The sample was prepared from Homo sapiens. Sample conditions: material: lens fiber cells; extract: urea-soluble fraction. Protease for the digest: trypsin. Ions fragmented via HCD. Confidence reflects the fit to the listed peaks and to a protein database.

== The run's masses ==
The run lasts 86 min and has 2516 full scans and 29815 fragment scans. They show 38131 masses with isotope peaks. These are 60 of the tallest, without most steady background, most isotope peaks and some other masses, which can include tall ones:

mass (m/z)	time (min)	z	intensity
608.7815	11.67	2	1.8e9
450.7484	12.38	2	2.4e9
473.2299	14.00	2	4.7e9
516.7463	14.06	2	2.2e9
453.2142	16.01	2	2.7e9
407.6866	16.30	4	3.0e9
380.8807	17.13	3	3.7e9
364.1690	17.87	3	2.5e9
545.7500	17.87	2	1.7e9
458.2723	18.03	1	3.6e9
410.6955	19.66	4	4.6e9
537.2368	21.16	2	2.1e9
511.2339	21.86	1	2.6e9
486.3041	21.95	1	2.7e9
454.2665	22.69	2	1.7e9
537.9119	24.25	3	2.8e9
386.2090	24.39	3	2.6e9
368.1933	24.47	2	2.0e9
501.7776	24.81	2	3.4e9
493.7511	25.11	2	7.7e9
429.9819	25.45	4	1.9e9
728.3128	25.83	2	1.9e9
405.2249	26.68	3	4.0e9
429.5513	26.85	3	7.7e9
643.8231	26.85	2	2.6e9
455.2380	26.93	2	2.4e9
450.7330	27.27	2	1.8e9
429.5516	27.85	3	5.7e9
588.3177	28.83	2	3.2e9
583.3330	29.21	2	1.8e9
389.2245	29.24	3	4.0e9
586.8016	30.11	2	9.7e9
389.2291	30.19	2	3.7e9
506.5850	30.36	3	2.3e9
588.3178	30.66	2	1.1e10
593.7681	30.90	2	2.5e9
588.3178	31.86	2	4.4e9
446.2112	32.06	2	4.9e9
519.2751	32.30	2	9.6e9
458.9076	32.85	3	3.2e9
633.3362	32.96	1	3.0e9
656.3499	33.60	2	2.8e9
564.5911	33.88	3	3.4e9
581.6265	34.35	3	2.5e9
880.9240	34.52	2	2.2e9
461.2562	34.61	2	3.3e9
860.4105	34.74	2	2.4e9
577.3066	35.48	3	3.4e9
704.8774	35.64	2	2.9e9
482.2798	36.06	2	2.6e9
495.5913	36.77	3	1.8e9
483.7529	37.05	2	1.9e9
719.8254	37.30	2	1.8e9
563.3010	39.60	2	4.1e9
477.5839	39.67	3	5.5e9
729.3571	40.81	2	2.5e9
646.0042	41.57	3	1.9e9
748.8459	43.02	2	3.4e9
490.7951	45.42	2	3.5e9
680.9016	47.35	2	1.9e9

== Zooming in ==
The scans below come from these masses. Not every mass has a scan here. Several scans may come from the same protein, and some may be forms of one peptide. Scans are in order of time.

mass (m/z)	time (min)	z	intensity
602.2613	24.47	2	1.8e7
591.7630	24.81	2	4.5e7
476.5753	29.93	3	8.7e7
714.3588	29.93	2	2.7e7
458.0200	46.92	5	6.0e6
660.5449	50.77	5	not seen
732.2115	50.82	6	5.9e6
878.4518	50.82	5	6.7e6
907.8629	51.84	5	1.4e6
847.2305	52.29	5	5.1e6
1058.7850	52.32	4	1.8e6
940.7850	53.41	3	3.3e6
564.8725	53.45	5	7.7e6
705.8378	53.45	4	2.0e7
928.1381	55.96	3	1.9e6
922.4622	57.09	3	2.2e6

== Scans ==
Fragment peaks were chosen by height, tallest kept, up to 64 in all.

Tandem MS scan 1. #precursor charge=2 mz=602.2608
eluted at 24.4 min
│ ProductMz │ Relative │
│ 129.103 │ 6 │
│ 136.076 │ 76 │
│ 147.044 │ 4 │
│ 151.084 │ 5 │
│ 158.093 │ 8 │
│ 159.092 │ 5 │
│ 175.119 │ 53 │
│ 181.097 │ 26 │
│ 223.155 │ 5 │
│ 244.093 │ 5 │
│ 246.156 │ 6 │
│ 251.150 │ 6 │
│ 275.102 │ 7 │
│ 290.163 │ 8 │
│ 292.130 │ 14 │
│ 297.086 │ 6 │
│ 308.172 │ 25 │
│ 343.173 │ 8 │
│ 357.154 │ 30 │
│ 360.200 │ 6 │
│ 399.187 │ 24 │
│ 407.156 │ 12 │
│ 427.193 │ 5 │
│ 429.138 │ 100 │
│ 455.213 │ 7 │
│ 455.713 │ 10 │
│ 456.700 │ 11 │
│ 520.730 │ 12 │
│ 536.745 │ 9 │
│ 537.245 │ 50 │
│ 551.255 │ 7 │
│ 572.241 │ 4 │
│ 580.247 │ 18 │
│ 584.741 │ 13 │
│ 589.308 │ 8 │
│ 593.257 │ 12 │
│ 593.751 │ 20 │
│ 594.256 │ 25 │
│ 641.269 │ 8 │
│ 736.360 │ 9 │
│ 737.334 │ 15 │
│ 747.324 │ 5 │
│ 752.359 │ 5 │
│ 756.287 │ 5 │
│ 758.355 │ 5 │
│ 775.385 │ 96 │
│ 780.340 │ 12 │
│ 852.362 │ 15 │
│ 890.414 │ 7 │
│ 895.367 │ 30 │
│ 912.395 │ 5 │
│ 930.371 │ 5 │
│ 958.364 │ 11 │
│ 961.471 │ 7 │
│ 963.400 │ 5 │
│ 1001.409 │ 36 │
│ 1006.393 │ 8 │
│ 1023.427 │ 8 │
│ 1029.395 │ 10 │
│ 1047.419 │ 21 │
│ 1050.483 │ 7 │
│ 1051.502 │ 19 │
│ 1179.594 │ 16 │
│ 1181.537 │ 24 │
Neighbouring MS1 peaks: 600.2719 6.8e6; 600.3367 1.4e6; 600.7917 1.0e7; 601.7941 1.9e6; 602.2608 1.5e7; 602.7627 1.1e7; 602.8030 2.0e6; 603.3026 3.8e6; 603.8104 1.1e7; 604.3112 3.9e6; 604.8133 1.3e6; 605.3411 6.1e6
Ion assignments:
136.076: imm(Y)
158.093: y1-NH3
159.092: imm(W)
175.119: y1
246.156: y2
275.102: b2-NH3
292.130: b2
343.173: y3-NH3
360.200: y3
429.138: b3
456.700: y8++
520.730: y9++
589.308: y6
593.257: prec-H2O++
593.751: prec-NH3++
594.256: prec-NH3++ isotope
758.355: y7-NH3
775.385: y7
895.367: y8-NH3
912.395: y8
930.371: a8
958.364: b8
1023.427: y9-NH3
Call: YQDWGATNAR with a sodium ion in place of a proton (+21.982 Da); the site is not settled
Est. probability: 90%
From: Gamma-crystallin D (CRYGD, P07320)

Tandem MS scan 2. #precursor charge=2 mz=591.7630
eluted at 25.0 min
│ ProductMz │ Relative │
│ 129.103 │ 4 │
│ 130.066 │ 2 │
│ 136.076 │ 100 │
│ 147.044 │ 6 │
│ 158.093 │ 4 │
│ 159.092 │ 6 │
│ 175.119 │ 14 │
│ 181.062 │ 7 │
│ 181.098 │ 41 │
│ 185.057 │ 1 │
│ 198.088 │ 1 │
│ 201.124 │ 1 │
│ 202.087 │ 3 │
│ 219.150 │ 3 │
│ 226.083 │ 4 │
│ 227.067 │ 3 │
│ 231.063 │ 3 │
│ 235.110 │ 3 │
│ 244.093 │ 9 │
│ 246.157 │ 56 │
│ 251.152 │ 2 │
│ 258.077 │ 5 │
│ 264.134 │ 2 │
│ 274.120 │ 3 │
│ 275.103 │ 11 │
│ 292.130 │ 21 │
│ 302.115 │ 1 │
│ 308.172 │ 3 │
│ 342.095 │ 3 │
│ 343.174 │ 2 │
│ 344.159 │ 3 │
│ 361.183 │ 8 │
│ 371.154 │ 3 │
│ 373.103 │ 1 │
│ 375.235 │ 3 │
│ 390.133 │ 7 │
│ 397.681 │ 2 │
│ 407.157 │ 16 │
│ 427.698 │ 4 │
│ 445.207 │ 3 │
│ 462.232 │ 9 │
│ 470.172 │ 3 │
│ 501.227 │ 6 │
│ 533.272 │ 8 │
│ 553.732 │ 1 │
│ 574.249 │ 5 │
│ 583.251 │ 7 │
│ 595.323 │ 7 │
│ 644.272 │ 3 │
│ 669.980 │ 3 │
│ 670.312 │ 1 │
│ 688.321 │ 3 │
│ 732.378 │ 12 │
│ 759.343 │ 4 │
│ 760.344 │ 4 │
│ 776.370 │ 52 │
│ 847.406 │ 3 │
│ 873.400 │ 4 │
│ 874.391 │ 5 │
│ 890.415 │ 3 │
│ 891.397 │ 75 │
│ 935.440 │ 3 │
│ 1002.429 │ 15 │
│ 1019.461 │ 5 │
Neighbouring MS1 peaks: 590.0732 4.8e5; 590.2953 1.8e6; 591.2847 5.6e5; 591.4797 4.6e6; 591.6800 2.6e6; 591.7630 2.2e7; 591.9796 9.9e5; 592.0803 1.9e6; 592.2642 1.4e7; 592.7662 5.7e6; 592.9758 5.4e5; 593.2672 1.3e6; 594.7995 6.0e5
Relative to scan 1, this peptide measures about 21.00 Da lighter. Shared peaks include that scan's b2, y1 and y2. Moved by the same mass: scan 1's y8 to 891.397.
Ion assignments:
136.076: imm(Y)
158.093: y1-NH3
159.092: imm(W)
175.119: y1
244.093: internal-QD
246.157: y2
264.134: a2
274.120: b2-H2O
275.103: b2-NH3
292.130: b2
302.115: internal-DW
343.174: y3-H2O
344.159: y3-NH3
361.183: y3
390.133: b3-NH3
407.157: b3
445.207: y4-NH3
462.232: y4
501.227: y9-H2O++
533.272: y5
583.251: prec-NH3++
759.343: y7-NH3
776.370: y7
891.397: y8
1002.429: y9-NH3
1019.461: y9
Call: YQDWGATN[Deamidated]AR
Est. probability: 99%
From: Gamma-crystallin D (CRYGD, P07320)

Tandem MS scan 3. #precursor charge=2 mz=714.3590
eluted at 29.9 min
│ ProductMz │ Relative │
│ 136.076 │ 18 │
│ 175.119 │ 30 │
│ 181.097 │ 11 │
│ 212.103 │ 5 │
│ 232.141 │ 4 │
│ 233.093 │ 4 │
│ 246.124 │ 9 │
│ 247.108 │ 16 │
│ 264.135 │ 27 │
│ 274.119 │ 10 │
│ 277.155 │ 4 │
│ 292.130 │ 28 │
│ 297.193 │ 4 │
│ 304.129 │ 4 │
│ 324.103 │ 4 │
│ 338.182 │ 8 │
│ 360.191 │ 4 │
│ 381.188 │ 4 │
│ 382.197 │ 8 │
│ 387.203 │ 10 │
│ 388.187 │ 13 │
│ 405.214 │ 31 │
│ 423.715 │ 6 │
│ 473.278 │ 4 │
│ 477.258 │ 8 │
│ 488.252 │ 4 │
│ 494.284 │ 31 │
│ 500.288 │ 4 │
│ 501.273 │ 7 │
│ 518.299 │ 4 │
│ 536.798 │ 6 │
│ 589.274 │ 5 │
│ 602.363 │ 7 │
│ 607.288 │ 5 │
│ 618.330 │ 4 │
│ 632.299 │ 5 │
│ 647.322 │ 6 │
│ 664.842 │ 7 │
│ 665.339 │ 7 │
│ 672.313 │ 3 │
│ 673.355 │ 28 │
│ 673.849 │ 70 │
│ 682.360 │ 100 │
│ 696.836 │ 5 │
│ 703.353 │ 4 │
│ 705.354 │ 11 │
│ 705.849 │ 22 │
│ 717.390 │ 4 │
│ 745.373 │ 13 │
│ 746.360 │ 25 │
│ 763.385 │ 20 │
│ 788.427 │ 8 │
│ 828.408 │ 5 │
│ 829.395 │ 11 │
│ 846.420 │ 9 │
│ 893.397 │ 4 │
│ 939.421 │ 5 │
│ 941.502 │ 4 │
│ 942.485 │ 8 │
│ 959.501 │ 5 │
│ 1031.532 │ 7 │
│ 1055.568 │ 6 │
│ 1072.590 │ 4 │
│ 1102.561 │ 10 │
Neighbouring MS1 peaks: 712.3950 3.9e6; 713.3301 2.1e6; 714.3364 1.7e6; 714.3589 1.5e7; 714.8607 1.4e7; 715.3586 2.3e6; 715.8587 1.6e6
Ion assignments:
136.076: imm(Y)
175.119: y1
264.135: a2
274.119: b2-H2O
277.155: internal-YL
292.130: b2
382.197: y6++
387.203: b3-H2O
388.187: b3-NH3
405.214: b3
477.258: y3-NH3
494.284: y3
500.288: b4-H2O
501.273: b4-NH3
518.299: b4
589.274: internal-PGDYR
647.322: b5-H2O
665.339: b5
682.360: prec-CH4SO++
705.354: prec-H2O++
705.849: prec-NH3++
746.360: y6-NH3
763.385: y6
846.420: y7-CH4SO
893.397: y7-NH3
959.501: y8-CH4SO
1072.590: y9-CH4SO
Call: QYLLM[Oxidation]PGDYRR
Est. probability: 95%
From: Gamma-crystallin D (CRYGD, P07320)

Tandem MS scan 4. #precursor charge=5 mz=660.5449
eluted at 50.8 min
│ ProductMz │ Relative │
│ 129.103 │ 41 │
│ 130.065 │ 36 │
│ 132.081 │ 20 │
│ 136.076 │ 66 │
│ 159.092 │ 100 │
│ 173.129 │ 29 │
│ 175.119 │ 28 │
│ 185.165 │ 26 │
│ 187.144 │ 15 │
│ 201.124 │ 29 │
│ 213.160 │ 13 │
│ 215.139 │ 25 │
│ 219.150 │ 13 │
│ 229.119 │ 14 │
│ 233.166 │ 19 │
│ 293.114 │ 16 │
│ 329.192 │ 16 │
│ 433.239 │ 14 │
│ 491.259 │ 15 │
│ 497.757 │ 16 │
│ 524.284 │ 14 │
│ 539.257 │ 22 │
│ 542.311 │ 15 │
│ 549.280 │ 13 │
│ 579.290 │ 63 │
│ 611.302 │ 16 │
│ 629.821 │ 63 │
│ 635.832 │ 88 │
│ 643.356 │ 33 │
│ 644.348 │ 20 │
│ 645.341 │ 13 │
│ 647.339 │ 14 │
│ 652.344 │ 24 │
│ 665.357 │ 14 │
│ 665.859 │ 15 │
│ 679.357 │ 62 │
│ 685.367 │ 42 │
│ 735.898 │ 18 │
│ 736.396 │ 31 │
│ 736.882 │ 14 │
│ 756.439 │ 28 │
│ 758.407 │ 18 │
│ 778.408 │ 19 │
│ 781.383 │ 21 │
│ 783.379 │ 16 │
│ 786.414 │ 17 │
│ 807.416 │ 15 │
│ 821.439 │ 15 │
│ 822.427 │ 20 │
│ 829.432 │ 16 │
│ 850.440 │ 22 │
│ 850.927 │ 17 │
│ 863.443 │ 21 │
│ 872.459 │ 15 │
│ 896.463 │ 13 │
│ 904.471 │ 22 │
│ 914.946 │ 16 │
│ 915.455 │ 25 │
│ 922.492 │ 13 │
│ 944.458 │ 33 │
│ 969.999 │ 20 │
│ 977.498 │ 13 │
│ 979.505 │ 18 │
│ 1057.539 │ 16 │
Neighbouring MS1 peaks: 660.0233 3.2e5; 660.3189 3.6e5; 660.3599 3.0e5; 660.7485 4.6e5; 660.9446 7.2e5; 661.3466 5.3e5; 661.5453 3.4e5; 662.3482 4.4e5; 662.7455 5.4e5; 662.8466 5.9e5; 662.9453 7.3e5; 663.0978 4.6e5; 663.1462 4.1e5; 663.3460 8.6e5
Ion assignments:
136.076: imm(Y)
159.092: imm(W)
173.129: internal-SL-CO
175.119: y1
185.165: internal-VL-CO
201.124: internal-SL
213.160: internal-VL
293.114: internal-YE
433.239: y7++
497.757: y8++
579.290: y9++
629.821: b10++
635.832: y10++
665.357: y5
679.357: b11++
685.367: y11++
735.898: b12++
736.396: b12++ isotope
778.408: y12++
807.416: b6
850.440: y14++
863.443: b15-H2O++
914.946: y15++
915.455: y15++ isotope
Call: FRFNEIHSLNVLEGSWVLYELSNYRGR
Est. probability: 99%
From: Gamma-crystallin D (CRYGD, P07320)

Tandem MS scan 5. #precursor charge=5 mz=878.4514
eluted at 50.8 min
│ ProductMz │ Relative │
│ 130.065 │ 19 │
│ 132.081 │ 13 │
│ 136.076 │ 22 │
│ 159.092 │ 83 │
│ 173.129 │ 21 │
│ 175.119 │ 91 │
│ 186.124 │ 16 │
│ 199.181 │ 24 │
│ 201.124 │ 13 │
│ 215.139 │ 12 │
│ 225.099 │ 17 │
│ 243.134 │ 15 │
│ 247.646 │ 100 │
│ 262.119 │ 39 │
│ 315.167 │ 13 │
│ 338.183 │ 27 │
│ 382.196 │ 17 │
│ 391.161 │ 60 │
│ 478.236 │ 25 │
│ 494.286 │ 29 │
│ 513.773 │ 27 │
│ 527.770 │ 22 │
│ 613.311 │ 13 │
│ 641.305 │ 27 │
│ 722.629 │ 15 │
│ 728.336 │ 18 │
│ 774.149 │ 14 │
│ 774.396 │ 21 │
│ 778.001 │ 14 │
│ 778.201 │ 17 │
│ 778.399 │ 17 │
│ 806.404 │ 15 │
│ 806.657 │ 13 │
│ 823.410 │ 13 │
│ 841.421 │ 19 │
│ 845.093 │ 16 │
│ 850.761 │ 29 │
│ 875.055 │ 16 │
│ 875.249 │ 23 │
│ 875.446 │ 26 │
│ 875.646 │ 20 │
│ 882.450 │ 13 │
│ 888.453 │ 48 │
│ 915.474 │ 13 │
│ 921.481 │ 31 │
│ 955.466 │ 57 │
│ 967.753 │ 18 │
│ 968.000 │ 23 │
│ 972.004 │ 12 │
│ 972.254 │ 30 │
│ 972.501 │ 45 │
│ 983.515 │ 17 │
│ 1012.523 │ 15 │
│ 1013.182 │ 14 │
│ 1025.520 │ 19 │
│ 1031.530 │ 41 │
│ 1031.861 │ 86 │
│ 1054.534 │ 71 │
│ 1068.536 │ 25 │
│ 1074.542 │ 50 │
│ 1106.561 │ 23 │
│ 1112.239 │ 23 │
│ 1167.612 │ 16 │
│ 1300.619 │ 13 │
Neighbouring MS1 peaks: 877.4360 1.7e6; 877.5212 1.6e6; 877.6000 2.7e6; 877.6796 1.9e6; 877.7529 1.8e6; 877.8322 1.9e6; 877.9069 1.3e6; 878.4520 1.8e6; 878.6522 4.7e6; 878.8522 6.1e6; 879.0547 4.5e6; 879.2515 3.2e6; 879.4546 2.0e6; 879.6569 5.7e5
Relative to scan 3, the neutral mass is about 2960.52 Da heavier. Shared peaks include that scan's y1, y3 and y6++.
Ion assignments:
136.076: imm(Y)
159.092: imm(W)
173.129: internal-SL-CO
175.119: y1
201.124: internal-SL
215.139: internal-EI-CO
225.099: internal-HS
243.134: internal-EI
247.646: y3++
262.119: b2
315.167: internal-SLN
338.183: internal-IHS
382.196: y6++
391.161: b3
478.236: b8++
494.286: y3
527.770: b9++
613.311: a5
641.305: b5
728.336: b6
823.410: b7-H2O
841.421: b7
850.761: y20+++
888.453: y21+++
921.481: y22+++
955.466: b8
972.501: y15++
983.515: y23+++
1012.523: y24+++
1031.530: y25+++
1031.861: y25+++ isotope
1054.534: b9
1074.542: y26+++
1112.239: y27+++
1167.612: b10
Call: FNEIHSLNVLEGSWVLYELSNYRGRQYLLMPGDYRR
Est. probability: 99%
From: Gamma-crystallin D (CRYGD, P07320)

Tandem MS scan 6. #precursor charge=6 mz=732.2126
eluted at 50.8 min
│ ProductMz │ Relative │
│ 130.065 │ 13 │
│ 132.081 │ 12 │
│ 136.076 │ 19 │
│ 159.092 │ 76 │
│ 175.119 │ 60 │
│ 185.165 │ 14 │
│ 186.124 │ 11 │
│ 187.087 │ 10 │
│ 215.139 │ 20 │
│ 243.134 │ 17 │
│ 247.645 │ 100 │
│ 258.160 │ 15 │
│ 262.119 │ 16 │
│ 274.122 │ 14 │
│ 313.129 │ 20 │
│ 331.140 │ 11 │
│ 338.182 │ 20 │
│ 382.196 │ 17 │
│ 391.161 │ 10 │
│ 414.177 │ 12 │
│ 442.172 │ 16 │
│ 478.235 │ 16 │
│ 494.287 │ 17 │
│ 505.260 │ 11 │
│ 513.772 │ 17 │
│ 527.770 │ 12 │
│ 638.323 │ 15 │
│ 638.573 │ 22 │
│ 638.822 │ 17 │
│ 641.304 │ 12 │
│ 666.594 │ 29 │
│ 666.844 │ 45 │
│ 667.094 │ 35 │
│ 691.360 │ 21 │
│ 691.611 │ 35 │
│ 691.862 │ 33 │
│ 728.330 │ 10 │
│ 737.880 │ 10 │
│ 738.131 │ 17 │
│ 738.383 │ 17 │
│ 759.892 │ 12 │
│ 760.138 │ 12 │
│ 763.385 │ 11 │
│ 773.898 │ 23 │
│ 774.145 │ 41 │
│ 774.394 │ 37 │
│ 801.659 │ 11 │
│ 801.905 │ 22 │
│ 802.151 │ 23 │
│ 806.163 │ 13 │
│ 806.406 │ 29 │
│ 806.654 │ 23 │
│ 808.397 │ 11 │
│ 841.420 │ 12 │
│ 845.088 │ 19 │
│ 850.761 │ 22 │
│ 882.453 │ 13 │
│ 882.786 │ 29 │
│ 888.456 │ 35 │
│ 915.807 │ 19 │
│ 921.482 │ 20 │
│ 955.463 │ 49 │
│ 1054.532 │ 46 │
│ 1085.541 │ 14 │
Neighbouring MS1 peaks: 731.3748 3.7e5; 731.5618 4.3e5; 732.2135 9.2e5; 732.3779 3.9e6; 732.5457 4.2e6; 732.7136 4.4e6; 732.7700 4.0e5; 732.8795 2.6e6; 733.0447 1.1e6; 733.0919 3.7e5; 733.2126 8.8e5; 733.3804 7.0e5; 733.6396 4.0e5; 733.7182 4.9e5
The same neutral mass as scan 5, in a different charge state and at about the same time. The peaks in common include scan 5's b9++, y1, y3, y3++, y6++, y20+++, y21+++ and y22+++.
Ion assignments:
136.076: imm(Y)
159.092: imm(W)
175.119: y1
247.645: y3++
262.119: b2
313.129: internal-GSW-H2O
331.140: internal-GSW
338.182: internal-IHS
382.196: y6++
391.161: b3
478.235: b8++
494.287: y3
527.770: b9++
641.304: b5
728.330: b6
763.385: y6
841.420: b7
850.761: y20+++
882.453: y14-NH3++
888.456: y21+++
921.482: y22+++
955.463: b8
1054.532: b9
Call: FNEIHSLNVLEGSWVLYELSNYRGRQYLLMPGDYRR
Est. probability: 90%
From: Gamma-crystallin D (CRYGD, P07320)

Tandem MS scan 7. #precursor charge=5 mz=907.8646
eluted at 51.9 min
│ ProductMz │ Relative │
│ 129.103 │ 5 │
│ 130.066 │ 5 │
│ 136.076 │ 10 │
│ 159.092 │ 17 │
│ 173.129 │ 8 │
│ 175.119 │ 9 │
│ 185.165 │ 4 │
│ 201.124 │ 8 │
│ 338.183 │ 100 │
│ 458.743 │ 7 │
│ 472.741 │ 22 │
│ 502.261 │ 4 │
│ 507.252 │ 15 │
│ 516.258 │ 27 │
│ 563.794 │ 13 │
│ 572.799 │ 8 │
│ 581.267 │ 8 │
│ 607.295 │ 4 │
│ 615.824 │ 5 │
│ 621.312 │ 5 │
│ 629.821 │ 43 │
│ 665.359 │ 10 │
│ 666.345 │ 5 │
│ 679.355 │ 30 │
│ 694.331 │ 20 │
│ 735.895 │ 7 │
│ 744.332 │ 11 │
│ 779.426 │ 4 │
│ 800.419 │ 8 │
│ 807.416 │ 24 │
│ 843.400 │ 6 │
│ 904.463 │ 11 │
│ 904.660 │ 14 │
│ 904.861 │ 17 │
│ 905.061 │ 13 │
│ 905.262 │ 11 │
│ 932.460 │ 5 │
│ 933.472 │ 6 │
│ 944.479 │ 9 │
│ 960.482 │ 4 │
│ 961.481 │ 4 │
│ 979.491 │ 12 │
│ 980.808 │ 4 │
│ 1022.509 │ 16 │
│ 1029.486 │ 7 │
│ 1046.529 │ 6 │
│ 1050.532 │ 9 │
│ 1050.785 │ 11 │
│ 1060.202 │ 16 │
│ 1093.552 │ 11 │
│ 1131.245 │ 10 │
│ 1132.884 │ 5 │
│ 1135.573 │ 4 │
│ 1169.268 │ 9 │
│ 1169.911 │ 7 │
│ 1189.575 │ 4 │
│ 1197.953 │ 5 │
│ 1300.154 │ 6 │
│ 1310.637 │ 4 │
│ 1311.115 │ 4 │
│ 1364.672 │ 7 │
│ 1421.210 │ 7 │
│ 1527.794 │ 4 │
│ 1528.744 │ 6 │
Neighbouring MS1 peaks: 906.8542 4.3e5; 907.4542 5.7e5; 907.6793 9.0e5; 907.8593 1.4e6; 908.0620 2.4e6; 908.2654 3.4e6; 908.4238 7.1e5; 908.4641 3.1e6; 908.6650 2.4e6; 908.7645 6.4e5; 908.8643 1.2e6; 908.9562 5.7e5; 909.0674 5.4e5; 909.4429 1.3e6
Against scan 4, this peptide measures about 1236.60 Da heavier. Shared peaks include that scan's b6, b10++, b11++, b12++ and y1.
Ion assignments:
136.076: imm(Y)
159.092: imm(W)
173.129: internal-SL-CO
175.119: y1
201.124: internal-SL
338.183: y2
472.741: b7++
507.252: b8-H2O++
516.258: b8++
563.794: b9-H2O++
572.799: b9++
621.312: b10-NH3++
629.821: b10++
679.355: b11++
694.331: b5
735.895: b12++
779.426: a6
800.419: b13++
807.416: b6
904.463: prec-NH3^5
904.660: prec-NH3^5 isotope
904.861: prec-NH3^5 2nd isotope
905.061: prec-NH3^5 3rd isotope
944.479: b7
960.482: y23+++
979.491: y24+++
1022.509: y25+++
1060.202: y26+++
1131.245: y28+++
1197.953: y30+++
Call: FRFNEIHSLNVLEGSWVLYELSNYRGRQYLLMPGDYR
Est. probability: 90%
From: Gamma-crystallin D (CRYGD, P07320)

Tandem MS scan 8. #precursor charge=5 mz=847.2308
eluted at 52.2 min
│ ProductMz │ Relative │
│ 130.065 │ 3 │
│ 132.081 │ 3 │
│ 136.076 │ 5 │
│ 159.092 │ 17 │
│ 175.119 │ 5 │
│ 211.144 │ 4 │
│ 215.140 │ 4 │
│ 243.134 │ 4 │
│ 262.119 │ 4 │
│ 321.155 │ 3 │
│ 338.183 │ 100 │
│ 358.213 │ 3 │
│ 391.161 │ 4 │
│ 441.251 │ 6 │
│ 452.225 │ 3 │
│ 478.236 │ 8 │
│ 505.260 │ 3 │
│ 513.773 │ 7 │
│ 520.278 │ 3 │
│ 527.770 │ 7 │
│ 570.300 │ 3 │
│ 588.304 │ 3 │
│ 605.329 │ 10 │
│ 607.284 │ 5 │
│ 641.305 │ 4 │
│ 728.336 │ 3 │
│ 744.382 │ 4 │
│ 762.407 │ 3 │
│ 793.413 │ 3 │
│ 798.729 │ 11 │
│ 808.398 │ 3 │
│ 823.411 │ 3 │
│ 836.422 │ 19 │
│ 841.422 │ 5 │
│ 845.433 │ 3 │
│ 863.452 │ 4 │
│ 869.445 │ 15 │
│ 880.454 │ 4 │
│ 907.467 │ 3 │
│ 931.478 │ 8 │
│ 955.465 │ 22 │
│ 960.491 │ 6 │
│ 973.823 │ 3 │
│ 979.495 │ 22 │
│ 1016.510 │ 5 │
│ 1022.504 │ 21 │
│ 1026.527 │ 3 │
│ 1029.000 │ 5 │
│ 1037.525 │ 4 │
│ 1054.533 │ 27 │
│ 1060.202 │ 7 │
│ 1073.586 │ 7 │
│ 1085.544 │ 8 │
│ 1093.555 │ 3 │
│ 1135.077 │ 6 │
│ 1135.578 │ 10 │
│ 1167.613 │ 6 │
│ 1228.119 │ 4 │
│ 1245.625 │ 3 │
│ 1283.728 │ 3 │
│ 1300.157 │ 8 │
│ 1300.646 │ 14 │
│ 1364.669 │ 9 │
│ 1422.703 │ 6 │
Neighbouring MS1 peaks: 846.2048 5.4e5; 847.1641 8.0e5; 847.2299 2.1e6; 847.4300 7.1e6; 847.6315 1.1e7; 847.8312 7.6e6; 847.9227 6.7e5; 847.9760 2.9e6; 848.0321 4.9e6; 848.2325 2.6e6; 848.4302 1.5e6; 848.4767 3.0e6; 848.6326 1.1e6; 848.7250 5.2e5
Compared with scan 5, this peptide measures about 156.10 Da lighter. The peaks in common include scan 5's b6, b7, b8, b8++, b9, b9++, b10 and y1. Moved by the same mass, divided by the ion's charge: scan 5's y3 to 338.183 (y2 here), y20+++ to 798.729 (y19+++ here), y21+++ to 836.422 (y20+++ here), y22+++ to 869.445 (y21+++ here), y23+++ to 931.478 (y22+++ here).
Ion assignments:
136.076: imm(Y)
159.092: imm(W)
175.119: y1
215.140: internal-EI-CO
243.134: internal-EI
262.119: b2
321.155: b5++
338.183: y2
358.213: internal-LLM
391.161: b3
452.225: internal-HSLN
478.236: b8++
527.770: b9++
607.284: y5
641.305: b5
728.336: b6
798.729: y19+++
823.411: b7-H2O
836.422: y20+++
841.422: b7
869.445: y21+++
931.478: y22+++
955.465: b8
960.491: y23+++
979.495: y24+++
1022.504: y25+++
1054.533: b9
1060.202: y26+++
1167.613: b10
1245.625: y20-NH3++
1422.703: b13-H2O
Call: FNEIHSLNVLEGSWVLYELSNYRGRQYLLMPGDYR
Est. probability: 99%
From: Gamma-crystallin D (CRYGD, P07320)

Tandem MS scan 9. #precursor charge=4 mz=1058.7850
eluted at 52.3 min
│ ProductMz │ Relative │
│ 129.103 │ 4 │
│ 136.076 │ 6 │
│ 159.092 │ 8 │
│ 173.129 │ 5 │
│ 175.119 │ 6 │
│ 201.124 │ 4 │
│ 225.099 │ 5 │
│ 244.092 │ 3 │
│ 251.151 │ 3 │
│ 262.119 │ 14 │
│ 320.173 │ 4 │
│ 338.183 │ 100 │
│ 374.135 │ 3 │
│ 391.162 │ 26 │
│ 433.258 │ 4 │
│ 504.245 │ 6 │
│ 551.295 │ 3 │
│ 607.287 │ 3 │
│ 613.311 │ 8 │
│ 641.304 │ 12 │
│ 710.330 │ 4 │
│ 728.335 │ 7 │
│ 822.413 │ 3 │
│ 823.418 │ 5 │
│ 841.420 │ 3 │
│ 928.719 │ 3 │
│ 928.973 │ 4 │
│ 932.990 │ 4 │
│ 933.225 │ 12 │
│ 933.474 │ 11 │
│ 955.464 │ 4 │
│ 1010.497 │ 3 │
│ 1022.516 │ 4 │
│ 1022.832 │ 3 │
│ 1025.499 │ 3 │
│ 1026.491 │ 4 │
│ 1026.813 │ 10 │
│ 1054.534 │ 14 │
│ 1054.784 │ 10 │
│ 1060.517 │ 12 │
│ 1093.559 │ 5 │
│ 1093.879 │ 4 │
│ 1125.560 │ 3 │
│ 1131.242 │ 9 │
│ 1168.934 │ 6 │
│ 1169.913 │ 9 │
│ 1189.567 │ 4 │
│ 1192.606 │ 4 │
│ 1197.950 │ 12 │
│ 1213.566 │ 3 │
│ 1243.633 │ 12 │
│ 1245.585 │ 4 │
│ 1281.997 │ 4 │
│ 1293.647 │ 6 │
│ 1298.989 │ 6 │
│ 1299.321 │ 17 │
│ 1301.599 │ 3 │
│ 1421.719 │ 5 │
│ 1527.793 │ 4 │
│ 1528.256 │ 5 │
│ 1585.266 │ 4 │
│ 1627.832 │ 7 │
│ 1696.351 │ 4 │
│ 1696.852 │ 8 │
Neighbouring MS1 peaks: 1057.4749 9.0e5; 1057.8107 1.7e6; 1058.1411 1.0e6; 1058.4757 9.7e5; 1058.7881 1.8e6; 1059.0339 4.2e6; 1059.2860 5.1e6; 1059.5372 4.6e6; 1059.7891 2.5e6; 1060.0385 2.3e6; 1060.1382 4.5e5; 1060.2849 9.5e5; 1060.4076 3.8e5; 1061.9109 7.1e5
The same neutral mass as scan 8, in a different charge state and at about the same time. The peaks in common include scan 8's b6, b7, b8, b9, y1, y2, y5 and y25+++.
Ion assignments:
136.076: imm(Y)
159.092: imm(W)
173.129: internal-SL-CO
175.119: y1
201.124: internal-SL
225.099: internal-HS
244.092: internal-NE
251.151: internal-IH
262.119: b2
320.173: y2-H2O
338.183: y2
374.135: b3-NH3
391.162: b3
504.245: b4
607.287: y5
613.311: a5
641.304: b5
710.330: b6-H2O
728.335: b6
823.418: b7-H2O
841.420: b7
955.464: b8
1022.516: y25+++
1054.534: b9
1131.242: y28+++
1168.934: y29+++
1197.950: y30+++
1243.633: y31+++
1298.989: b33+++
1299.321: b33+++ isotope
1696.351: y28++
1696.852: y28++ isotope
Call: FNEIHSLNVLEGSWVLYELSNYRGRQYLLMPGDYR
Est. probability: 90%
From: Gamma-crystallin D (CRYGD, P07320)

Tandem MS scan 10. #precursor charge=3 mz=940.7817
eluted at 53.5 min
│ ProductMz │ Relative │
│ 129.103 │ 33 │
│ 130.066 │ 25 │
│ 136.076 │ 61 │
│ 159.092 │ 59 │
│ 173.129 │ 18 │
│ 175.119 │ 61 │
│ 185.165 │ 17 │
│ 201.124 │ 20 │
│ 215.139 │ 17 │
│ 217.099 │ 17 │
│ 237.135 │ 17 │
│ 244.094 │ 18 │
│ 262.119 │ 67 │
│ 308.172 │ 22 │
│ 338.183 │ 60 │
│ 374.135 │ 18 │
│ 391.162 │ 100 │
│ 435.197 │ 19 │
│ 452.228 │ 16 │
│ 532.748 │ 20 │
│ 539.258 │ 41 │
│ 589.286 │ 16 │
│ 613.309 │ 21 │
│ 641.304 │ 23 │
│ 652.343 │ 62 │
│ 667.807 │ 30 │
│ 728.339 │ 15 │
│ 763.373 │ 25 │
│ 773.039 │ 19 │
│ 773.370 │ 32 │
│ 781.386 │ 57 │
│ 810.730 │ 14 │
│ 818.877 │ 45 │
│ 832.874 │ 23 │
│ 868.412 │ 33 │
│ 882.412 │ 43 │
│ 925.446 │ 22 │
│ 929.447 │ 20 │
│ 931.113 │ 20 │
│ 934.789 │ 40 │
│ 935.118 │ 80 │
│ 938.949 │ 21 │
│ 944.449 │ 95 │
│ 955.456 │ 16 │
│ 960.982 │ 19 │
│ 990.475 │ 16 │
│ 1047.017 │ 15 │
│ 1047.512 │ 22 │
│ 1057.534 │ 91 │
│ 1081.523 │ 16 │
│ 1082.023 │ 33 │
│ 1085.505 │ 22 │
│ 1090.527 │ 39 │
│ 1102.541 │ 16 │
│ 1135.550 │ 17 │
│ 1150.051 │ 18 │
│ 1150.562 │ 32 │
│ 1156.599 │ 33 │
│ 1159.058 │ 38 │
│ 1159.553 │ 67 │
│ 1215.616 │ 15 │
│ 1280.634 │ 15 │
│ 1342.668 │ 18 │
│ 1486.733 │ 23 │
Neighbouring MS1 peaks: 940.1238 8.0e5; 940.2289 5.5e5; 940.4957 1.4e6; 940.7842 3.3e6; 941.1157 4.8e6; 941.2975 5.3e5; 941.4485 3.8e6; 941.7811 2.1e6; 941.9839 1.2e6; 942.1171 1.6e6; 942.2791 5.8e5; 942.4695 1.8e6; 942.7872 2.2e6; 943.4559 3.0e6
Compared with scan 9, the neutral mass is about 1411.79 Da lighter. Shared peaks include scan 9's b2, b3, b5, b6, b8, y1 and y2. Shifted by that mass, divided by the ion's charge: scan 9's y28++ to 990.475 (y16++ here).
Ion assignments:
136.076: imm(Y)
159.092: imm(W)
173.129: internal-SL-CO
175.119: y1
201.124: internal-SL
244.094: internal-NE
262.119: b2
338.183: y2
374.135: b3-NH3
391.162: b3
435.197: y3-NH3
452.228: y3
539.258: y4
613.309: a5
641.304: b5
652.343: y5
667.807: b11++
728.339: b6
763.373: y6-H2O
781.386: y6
810.730: y20+++
832.874: b14++
882.412: b15++
934.789: prec-H2O+++
935.118: prec-NH3+++
938.949: b16++
944.449: y7
955.456: b8
990.475: y16++
1047.017: y17++
1047.512: y17++ isotope
1057.534: y8
1081.523: y18-H2O++
1082.023: y18-NH3++
1090.527: y18++
1150.051: y19-H2O++
1150.562: y19-H2O++ isotope
1156.599: y9
1159.058: y19++
1159.553: y19++ isotope
1342.668: y10
1486.733: y12
Call: FNEIHSLNVLEGSWVLYELSNYR plus a calcium ion in place of two protons (+37.947 Da), site not determined
Est. probability: 90%
From: Gamma-crystallin D (CRYGD, P07320)

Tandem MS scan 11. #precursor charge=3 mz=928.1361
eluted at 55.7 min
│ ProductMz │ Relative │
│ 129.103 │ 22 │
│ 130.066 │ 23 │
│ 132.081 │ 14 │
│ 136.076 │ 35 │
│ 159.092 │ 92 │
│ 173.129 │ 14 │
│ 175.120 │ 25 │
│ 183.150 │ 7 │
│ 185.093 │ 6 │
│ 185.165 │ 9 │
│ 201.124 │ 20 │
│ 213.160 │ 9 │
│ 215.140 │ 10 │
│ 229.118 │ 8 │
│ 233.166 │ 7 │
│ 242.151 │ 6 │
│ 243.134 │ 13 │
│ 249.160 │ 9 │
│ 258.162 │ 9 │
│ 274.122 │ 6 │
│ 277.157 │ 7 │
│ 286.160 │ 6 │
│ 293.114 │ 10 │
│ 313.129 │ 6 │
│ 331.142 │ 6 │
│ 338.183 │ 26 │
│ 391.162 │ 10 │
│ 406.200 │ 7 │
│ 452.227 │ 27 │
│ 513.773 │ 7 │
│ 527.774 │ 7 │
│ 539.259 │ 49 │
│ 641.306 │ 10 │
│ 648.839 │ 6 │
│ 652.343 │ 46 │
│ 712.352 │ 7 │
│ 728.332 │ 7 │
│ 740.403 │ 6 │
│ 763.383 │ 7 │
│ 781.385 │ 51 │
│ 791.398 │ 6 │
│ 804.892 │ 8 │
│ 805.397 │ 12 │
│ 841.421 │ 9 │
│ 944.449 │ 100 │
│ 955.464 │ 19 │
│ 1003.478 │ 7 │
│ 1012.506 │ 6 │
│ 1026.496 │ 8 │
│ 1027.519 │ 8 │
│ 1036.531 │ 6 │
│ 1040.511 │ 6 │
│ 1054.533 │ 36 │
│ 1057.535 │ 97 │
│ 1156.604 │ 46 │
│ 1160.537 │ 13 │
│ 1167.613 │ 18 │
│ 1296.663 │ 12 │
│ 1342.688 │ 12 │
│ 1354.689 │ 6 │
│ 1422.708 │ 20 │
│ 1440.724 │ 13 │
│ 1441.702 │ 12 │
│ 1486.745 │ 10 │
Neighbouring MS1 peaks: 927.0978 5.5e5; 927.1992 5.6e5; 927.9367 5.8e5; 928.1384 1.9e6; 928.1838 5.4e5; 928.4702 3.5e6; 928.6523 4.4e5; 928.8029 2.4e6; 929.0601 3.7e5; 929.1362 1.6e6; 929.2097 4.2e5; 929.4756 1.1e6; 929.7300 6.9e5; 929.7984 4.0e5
Against scan 10, the neutral mass is about 37.94 Da lighter. Shared peaks include scan 10's y4, y5, y6, y7, y8, y9, y10 and y12. Shifted by that mass, divided by the ion's charge: that scan's b11++ to 648.839.
Ion assignments:
136.076: imm(Y)
159.092: imm(W)
173.129: internal-SL-CO
175.120: y1
185.165: internal-VL-CO
201.124: internal-SL
213.160: internal-VL
215.140: internal-EI-CO
243.134: internal-EI
249.160: internal-LY-CO
277.157: internal-LY
293.114: internal-YE
313.129: internal-GSW-H2O
331.142: internal-GSW
338.183: y2
391.162: b3
406.200: internal-LYE
452.227: y3
527.774: b9++
539.259: y4
641.306: b5
648.839: b11++
652.343: y5
712.352: b13-NH3++
728.332: b6
763.383: y6-H2O
781.385: y6
804.892: b14-H2O++
805.397: b14-NH3++
841.421: b7
944.449: y7
955.464: b8
1036.531: b9-H2O
1040.511: y8-NH3
1054.533: b9
1057.535: y8
1156.604: y9
1167.613: b10
1296.663: b11
1342.688: y10
1422.708: b13-H2O
1440.724: b13
1486.745: y12
Call: FNEIHSLNVLEGSWVLYELSNYR
Est. probability: 99%
From: Gamma-crystallin D (CRYGD, P07320)

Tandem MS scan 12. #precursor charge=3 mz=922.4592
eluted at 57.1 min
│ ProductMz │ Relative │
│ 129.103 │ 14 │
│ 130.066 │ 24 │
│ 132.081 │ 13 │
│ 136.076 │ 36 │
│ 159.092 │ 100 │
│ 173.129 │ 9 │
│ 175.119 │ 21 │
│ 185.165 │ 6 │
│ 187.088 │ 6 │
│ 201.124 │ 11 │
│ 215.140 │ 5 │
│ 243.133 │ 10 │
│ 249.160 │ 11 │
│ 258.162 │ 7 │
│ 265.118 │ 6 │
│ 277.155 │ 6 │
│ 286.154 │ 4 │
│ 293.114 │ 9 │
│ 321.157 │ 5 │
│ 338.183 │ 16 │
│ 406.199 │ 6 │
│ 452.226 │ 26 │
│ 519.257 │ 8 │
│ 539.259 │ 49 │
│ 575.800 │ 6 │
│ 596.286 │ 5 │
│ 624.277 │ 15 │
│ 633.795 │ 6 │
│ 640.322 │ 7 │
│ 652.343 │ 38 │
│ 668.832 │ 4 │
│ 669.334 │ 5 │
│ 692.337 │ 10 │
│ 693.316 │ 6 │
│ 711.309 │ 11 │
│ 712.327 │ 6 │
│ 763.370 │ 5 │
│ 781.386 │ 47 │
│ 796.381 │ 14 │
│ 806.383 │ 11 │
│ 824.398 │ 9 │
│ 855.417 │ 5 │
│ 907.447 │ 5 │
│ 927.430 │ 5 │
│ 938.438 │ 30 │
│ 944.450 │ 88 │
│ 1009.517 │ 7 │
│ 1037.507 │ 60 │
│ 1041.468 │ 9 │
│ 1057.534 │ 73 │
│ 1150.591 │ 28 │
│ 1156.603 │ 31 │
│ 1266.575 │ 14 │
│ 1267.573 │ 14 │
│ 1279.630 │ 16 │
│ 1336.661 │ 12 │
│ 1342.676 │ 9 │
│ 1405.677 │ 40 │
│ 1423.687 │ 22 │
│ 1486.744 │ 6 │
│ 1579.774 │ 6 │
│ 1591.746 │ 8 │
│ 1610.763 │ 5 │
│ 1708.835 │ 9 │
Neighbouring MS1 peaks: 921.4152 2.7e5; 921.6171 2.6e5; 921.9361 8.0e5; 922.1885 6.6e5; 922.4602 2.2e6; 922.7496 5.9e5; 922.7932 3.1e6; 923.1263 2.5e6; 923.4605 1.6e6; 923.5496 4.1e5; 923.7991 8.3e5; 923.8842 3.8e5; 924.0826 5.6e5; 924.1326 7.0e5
Against scan 11, the neutral mass is about 17.03 Da lighter. Recurring here: scan 11's y4, y5, y6, y7, y8, y9, y10 and y12. Shifted by that mass: scan 11's b5 to 624.277, b6 to 711.309, b7 to 824.398, b8 to 938.438, b9 to 1037.507.
Ion assignments:
136.076: imm(Y)
159.092: imm(W)
173.129: internal-SL-CO
175.119: y1
201.124: internal-SL
215.140: internal-EI-CO
243.133: internal-EI
249.160: internal-LY-CO
258.162: internal-WV-CO
265.118: internal-YE-CO
277.155: internal-LY
286.154: internal-WV
293.114: internal-YE
321.157: y2-NH3
338.183: y2
406.199: internal-LYE
452.226: y3
519.257: b9++
539.259: y4
575.800: b10++
596.286: a5
624.277: b5
640.322: b11++
652.343: y5
668.832: b12++
669.334: b12++ isotope
711.309: b6
763.370: y6-H2O
781.386: y6
796.381: b14-H2O++
806.383: b7-H2O
824.398: b7
927.430: y7-NH3
938.438: b8
944.450: y7
1009.517: a9
1037.507: b9
1057.534: y8
1150.591: b10
1156.603: y9
1279.630: b11
1336.661: b12
1342.676: y10
1405.677: b13-H2O
1423.687: b13
1486.744: y12
1591.746: b14-H2O
1708.835: b15
Call: FN[Ammonia-loss]EIHSLNVLEGSWVLYELSNYR
Est. probability: 70%
From: Gamma-crystallin D (CRYGD, P07320), if the peptide is right

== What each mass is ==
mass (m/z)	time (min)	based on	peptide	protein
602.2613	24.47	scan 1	YQDWGATNAR with a sodium ion in place of a proton (+21.982 Da); the site is not settled	CRYGD
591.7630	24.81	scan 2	YQDWGATN[Deamidated]AR	CRYGD
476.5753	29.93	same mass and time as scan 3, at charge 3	QYLLM[Oxidation]PGDYRR	CRYGD
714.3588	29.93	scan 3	QYLLM[Oxidation]PGDYRR	CRYGD
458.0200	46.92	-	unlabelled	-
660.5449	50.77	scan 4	FRFNEIHSLNVLEGSWVLYELSNYRGR	CRYGD
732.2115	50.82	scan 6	FNEIHSLNVLEGSWVLYELSNYRGRQYLLMPGDYRR	CRYGD
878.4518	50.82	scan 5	FNEIHSLNVLEGSWVLYELSNYRGRQYLLMPGDYRR	CRYGD
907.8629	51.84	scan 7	FRFNEIHSLNVLEGSWVLYELSNYRGRQYLLMPGDYR	CRYGD
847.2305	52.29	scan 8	FNEIHSLNVLEGSWVLYELSNYRGRQYLLMPGDYR	CRYGD
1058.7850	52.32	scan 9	FNEIHSLNVLEGSWVLYELSNYRGRQYLLMPGDYR	CRYGD
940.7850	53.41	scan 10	FNEIHSLNVLEGSWVLYELSNYR + a calcium ion in place of two protons (+37.947 Da) (site open)	CRYGD
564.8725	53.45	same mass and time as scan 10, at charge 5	FNEIHSLNVLEGSWVLYELSNYR plus a calcium ion in place of two protons (+37.947 Da), site not determined	CRYGD
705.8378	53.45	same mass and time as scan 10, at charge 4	FNEIHSLNVLEGSWVLYELSNYR + a calcium ion in place of two protons (+37.947 Da) (site open)	CRYGD
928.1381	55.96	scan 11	FNEIHSLNVLEGSWVLYELSNYR	CRYGD
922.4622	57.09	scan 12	FN[Ammonia-loss]EIHSLNVLEGSWVLYELSNYR (uncertain)	CRYGD, if the peptide is right

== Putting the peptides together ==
- Scans 1, 2, 3, 4, 5, 6, 7, 8, 9, 10 and 11: 7 peptides of Gamma-crystallin D (CRYGD, P07320). These scans cover residues 116-163 of its 174 residues. Scan 12 may belong here too.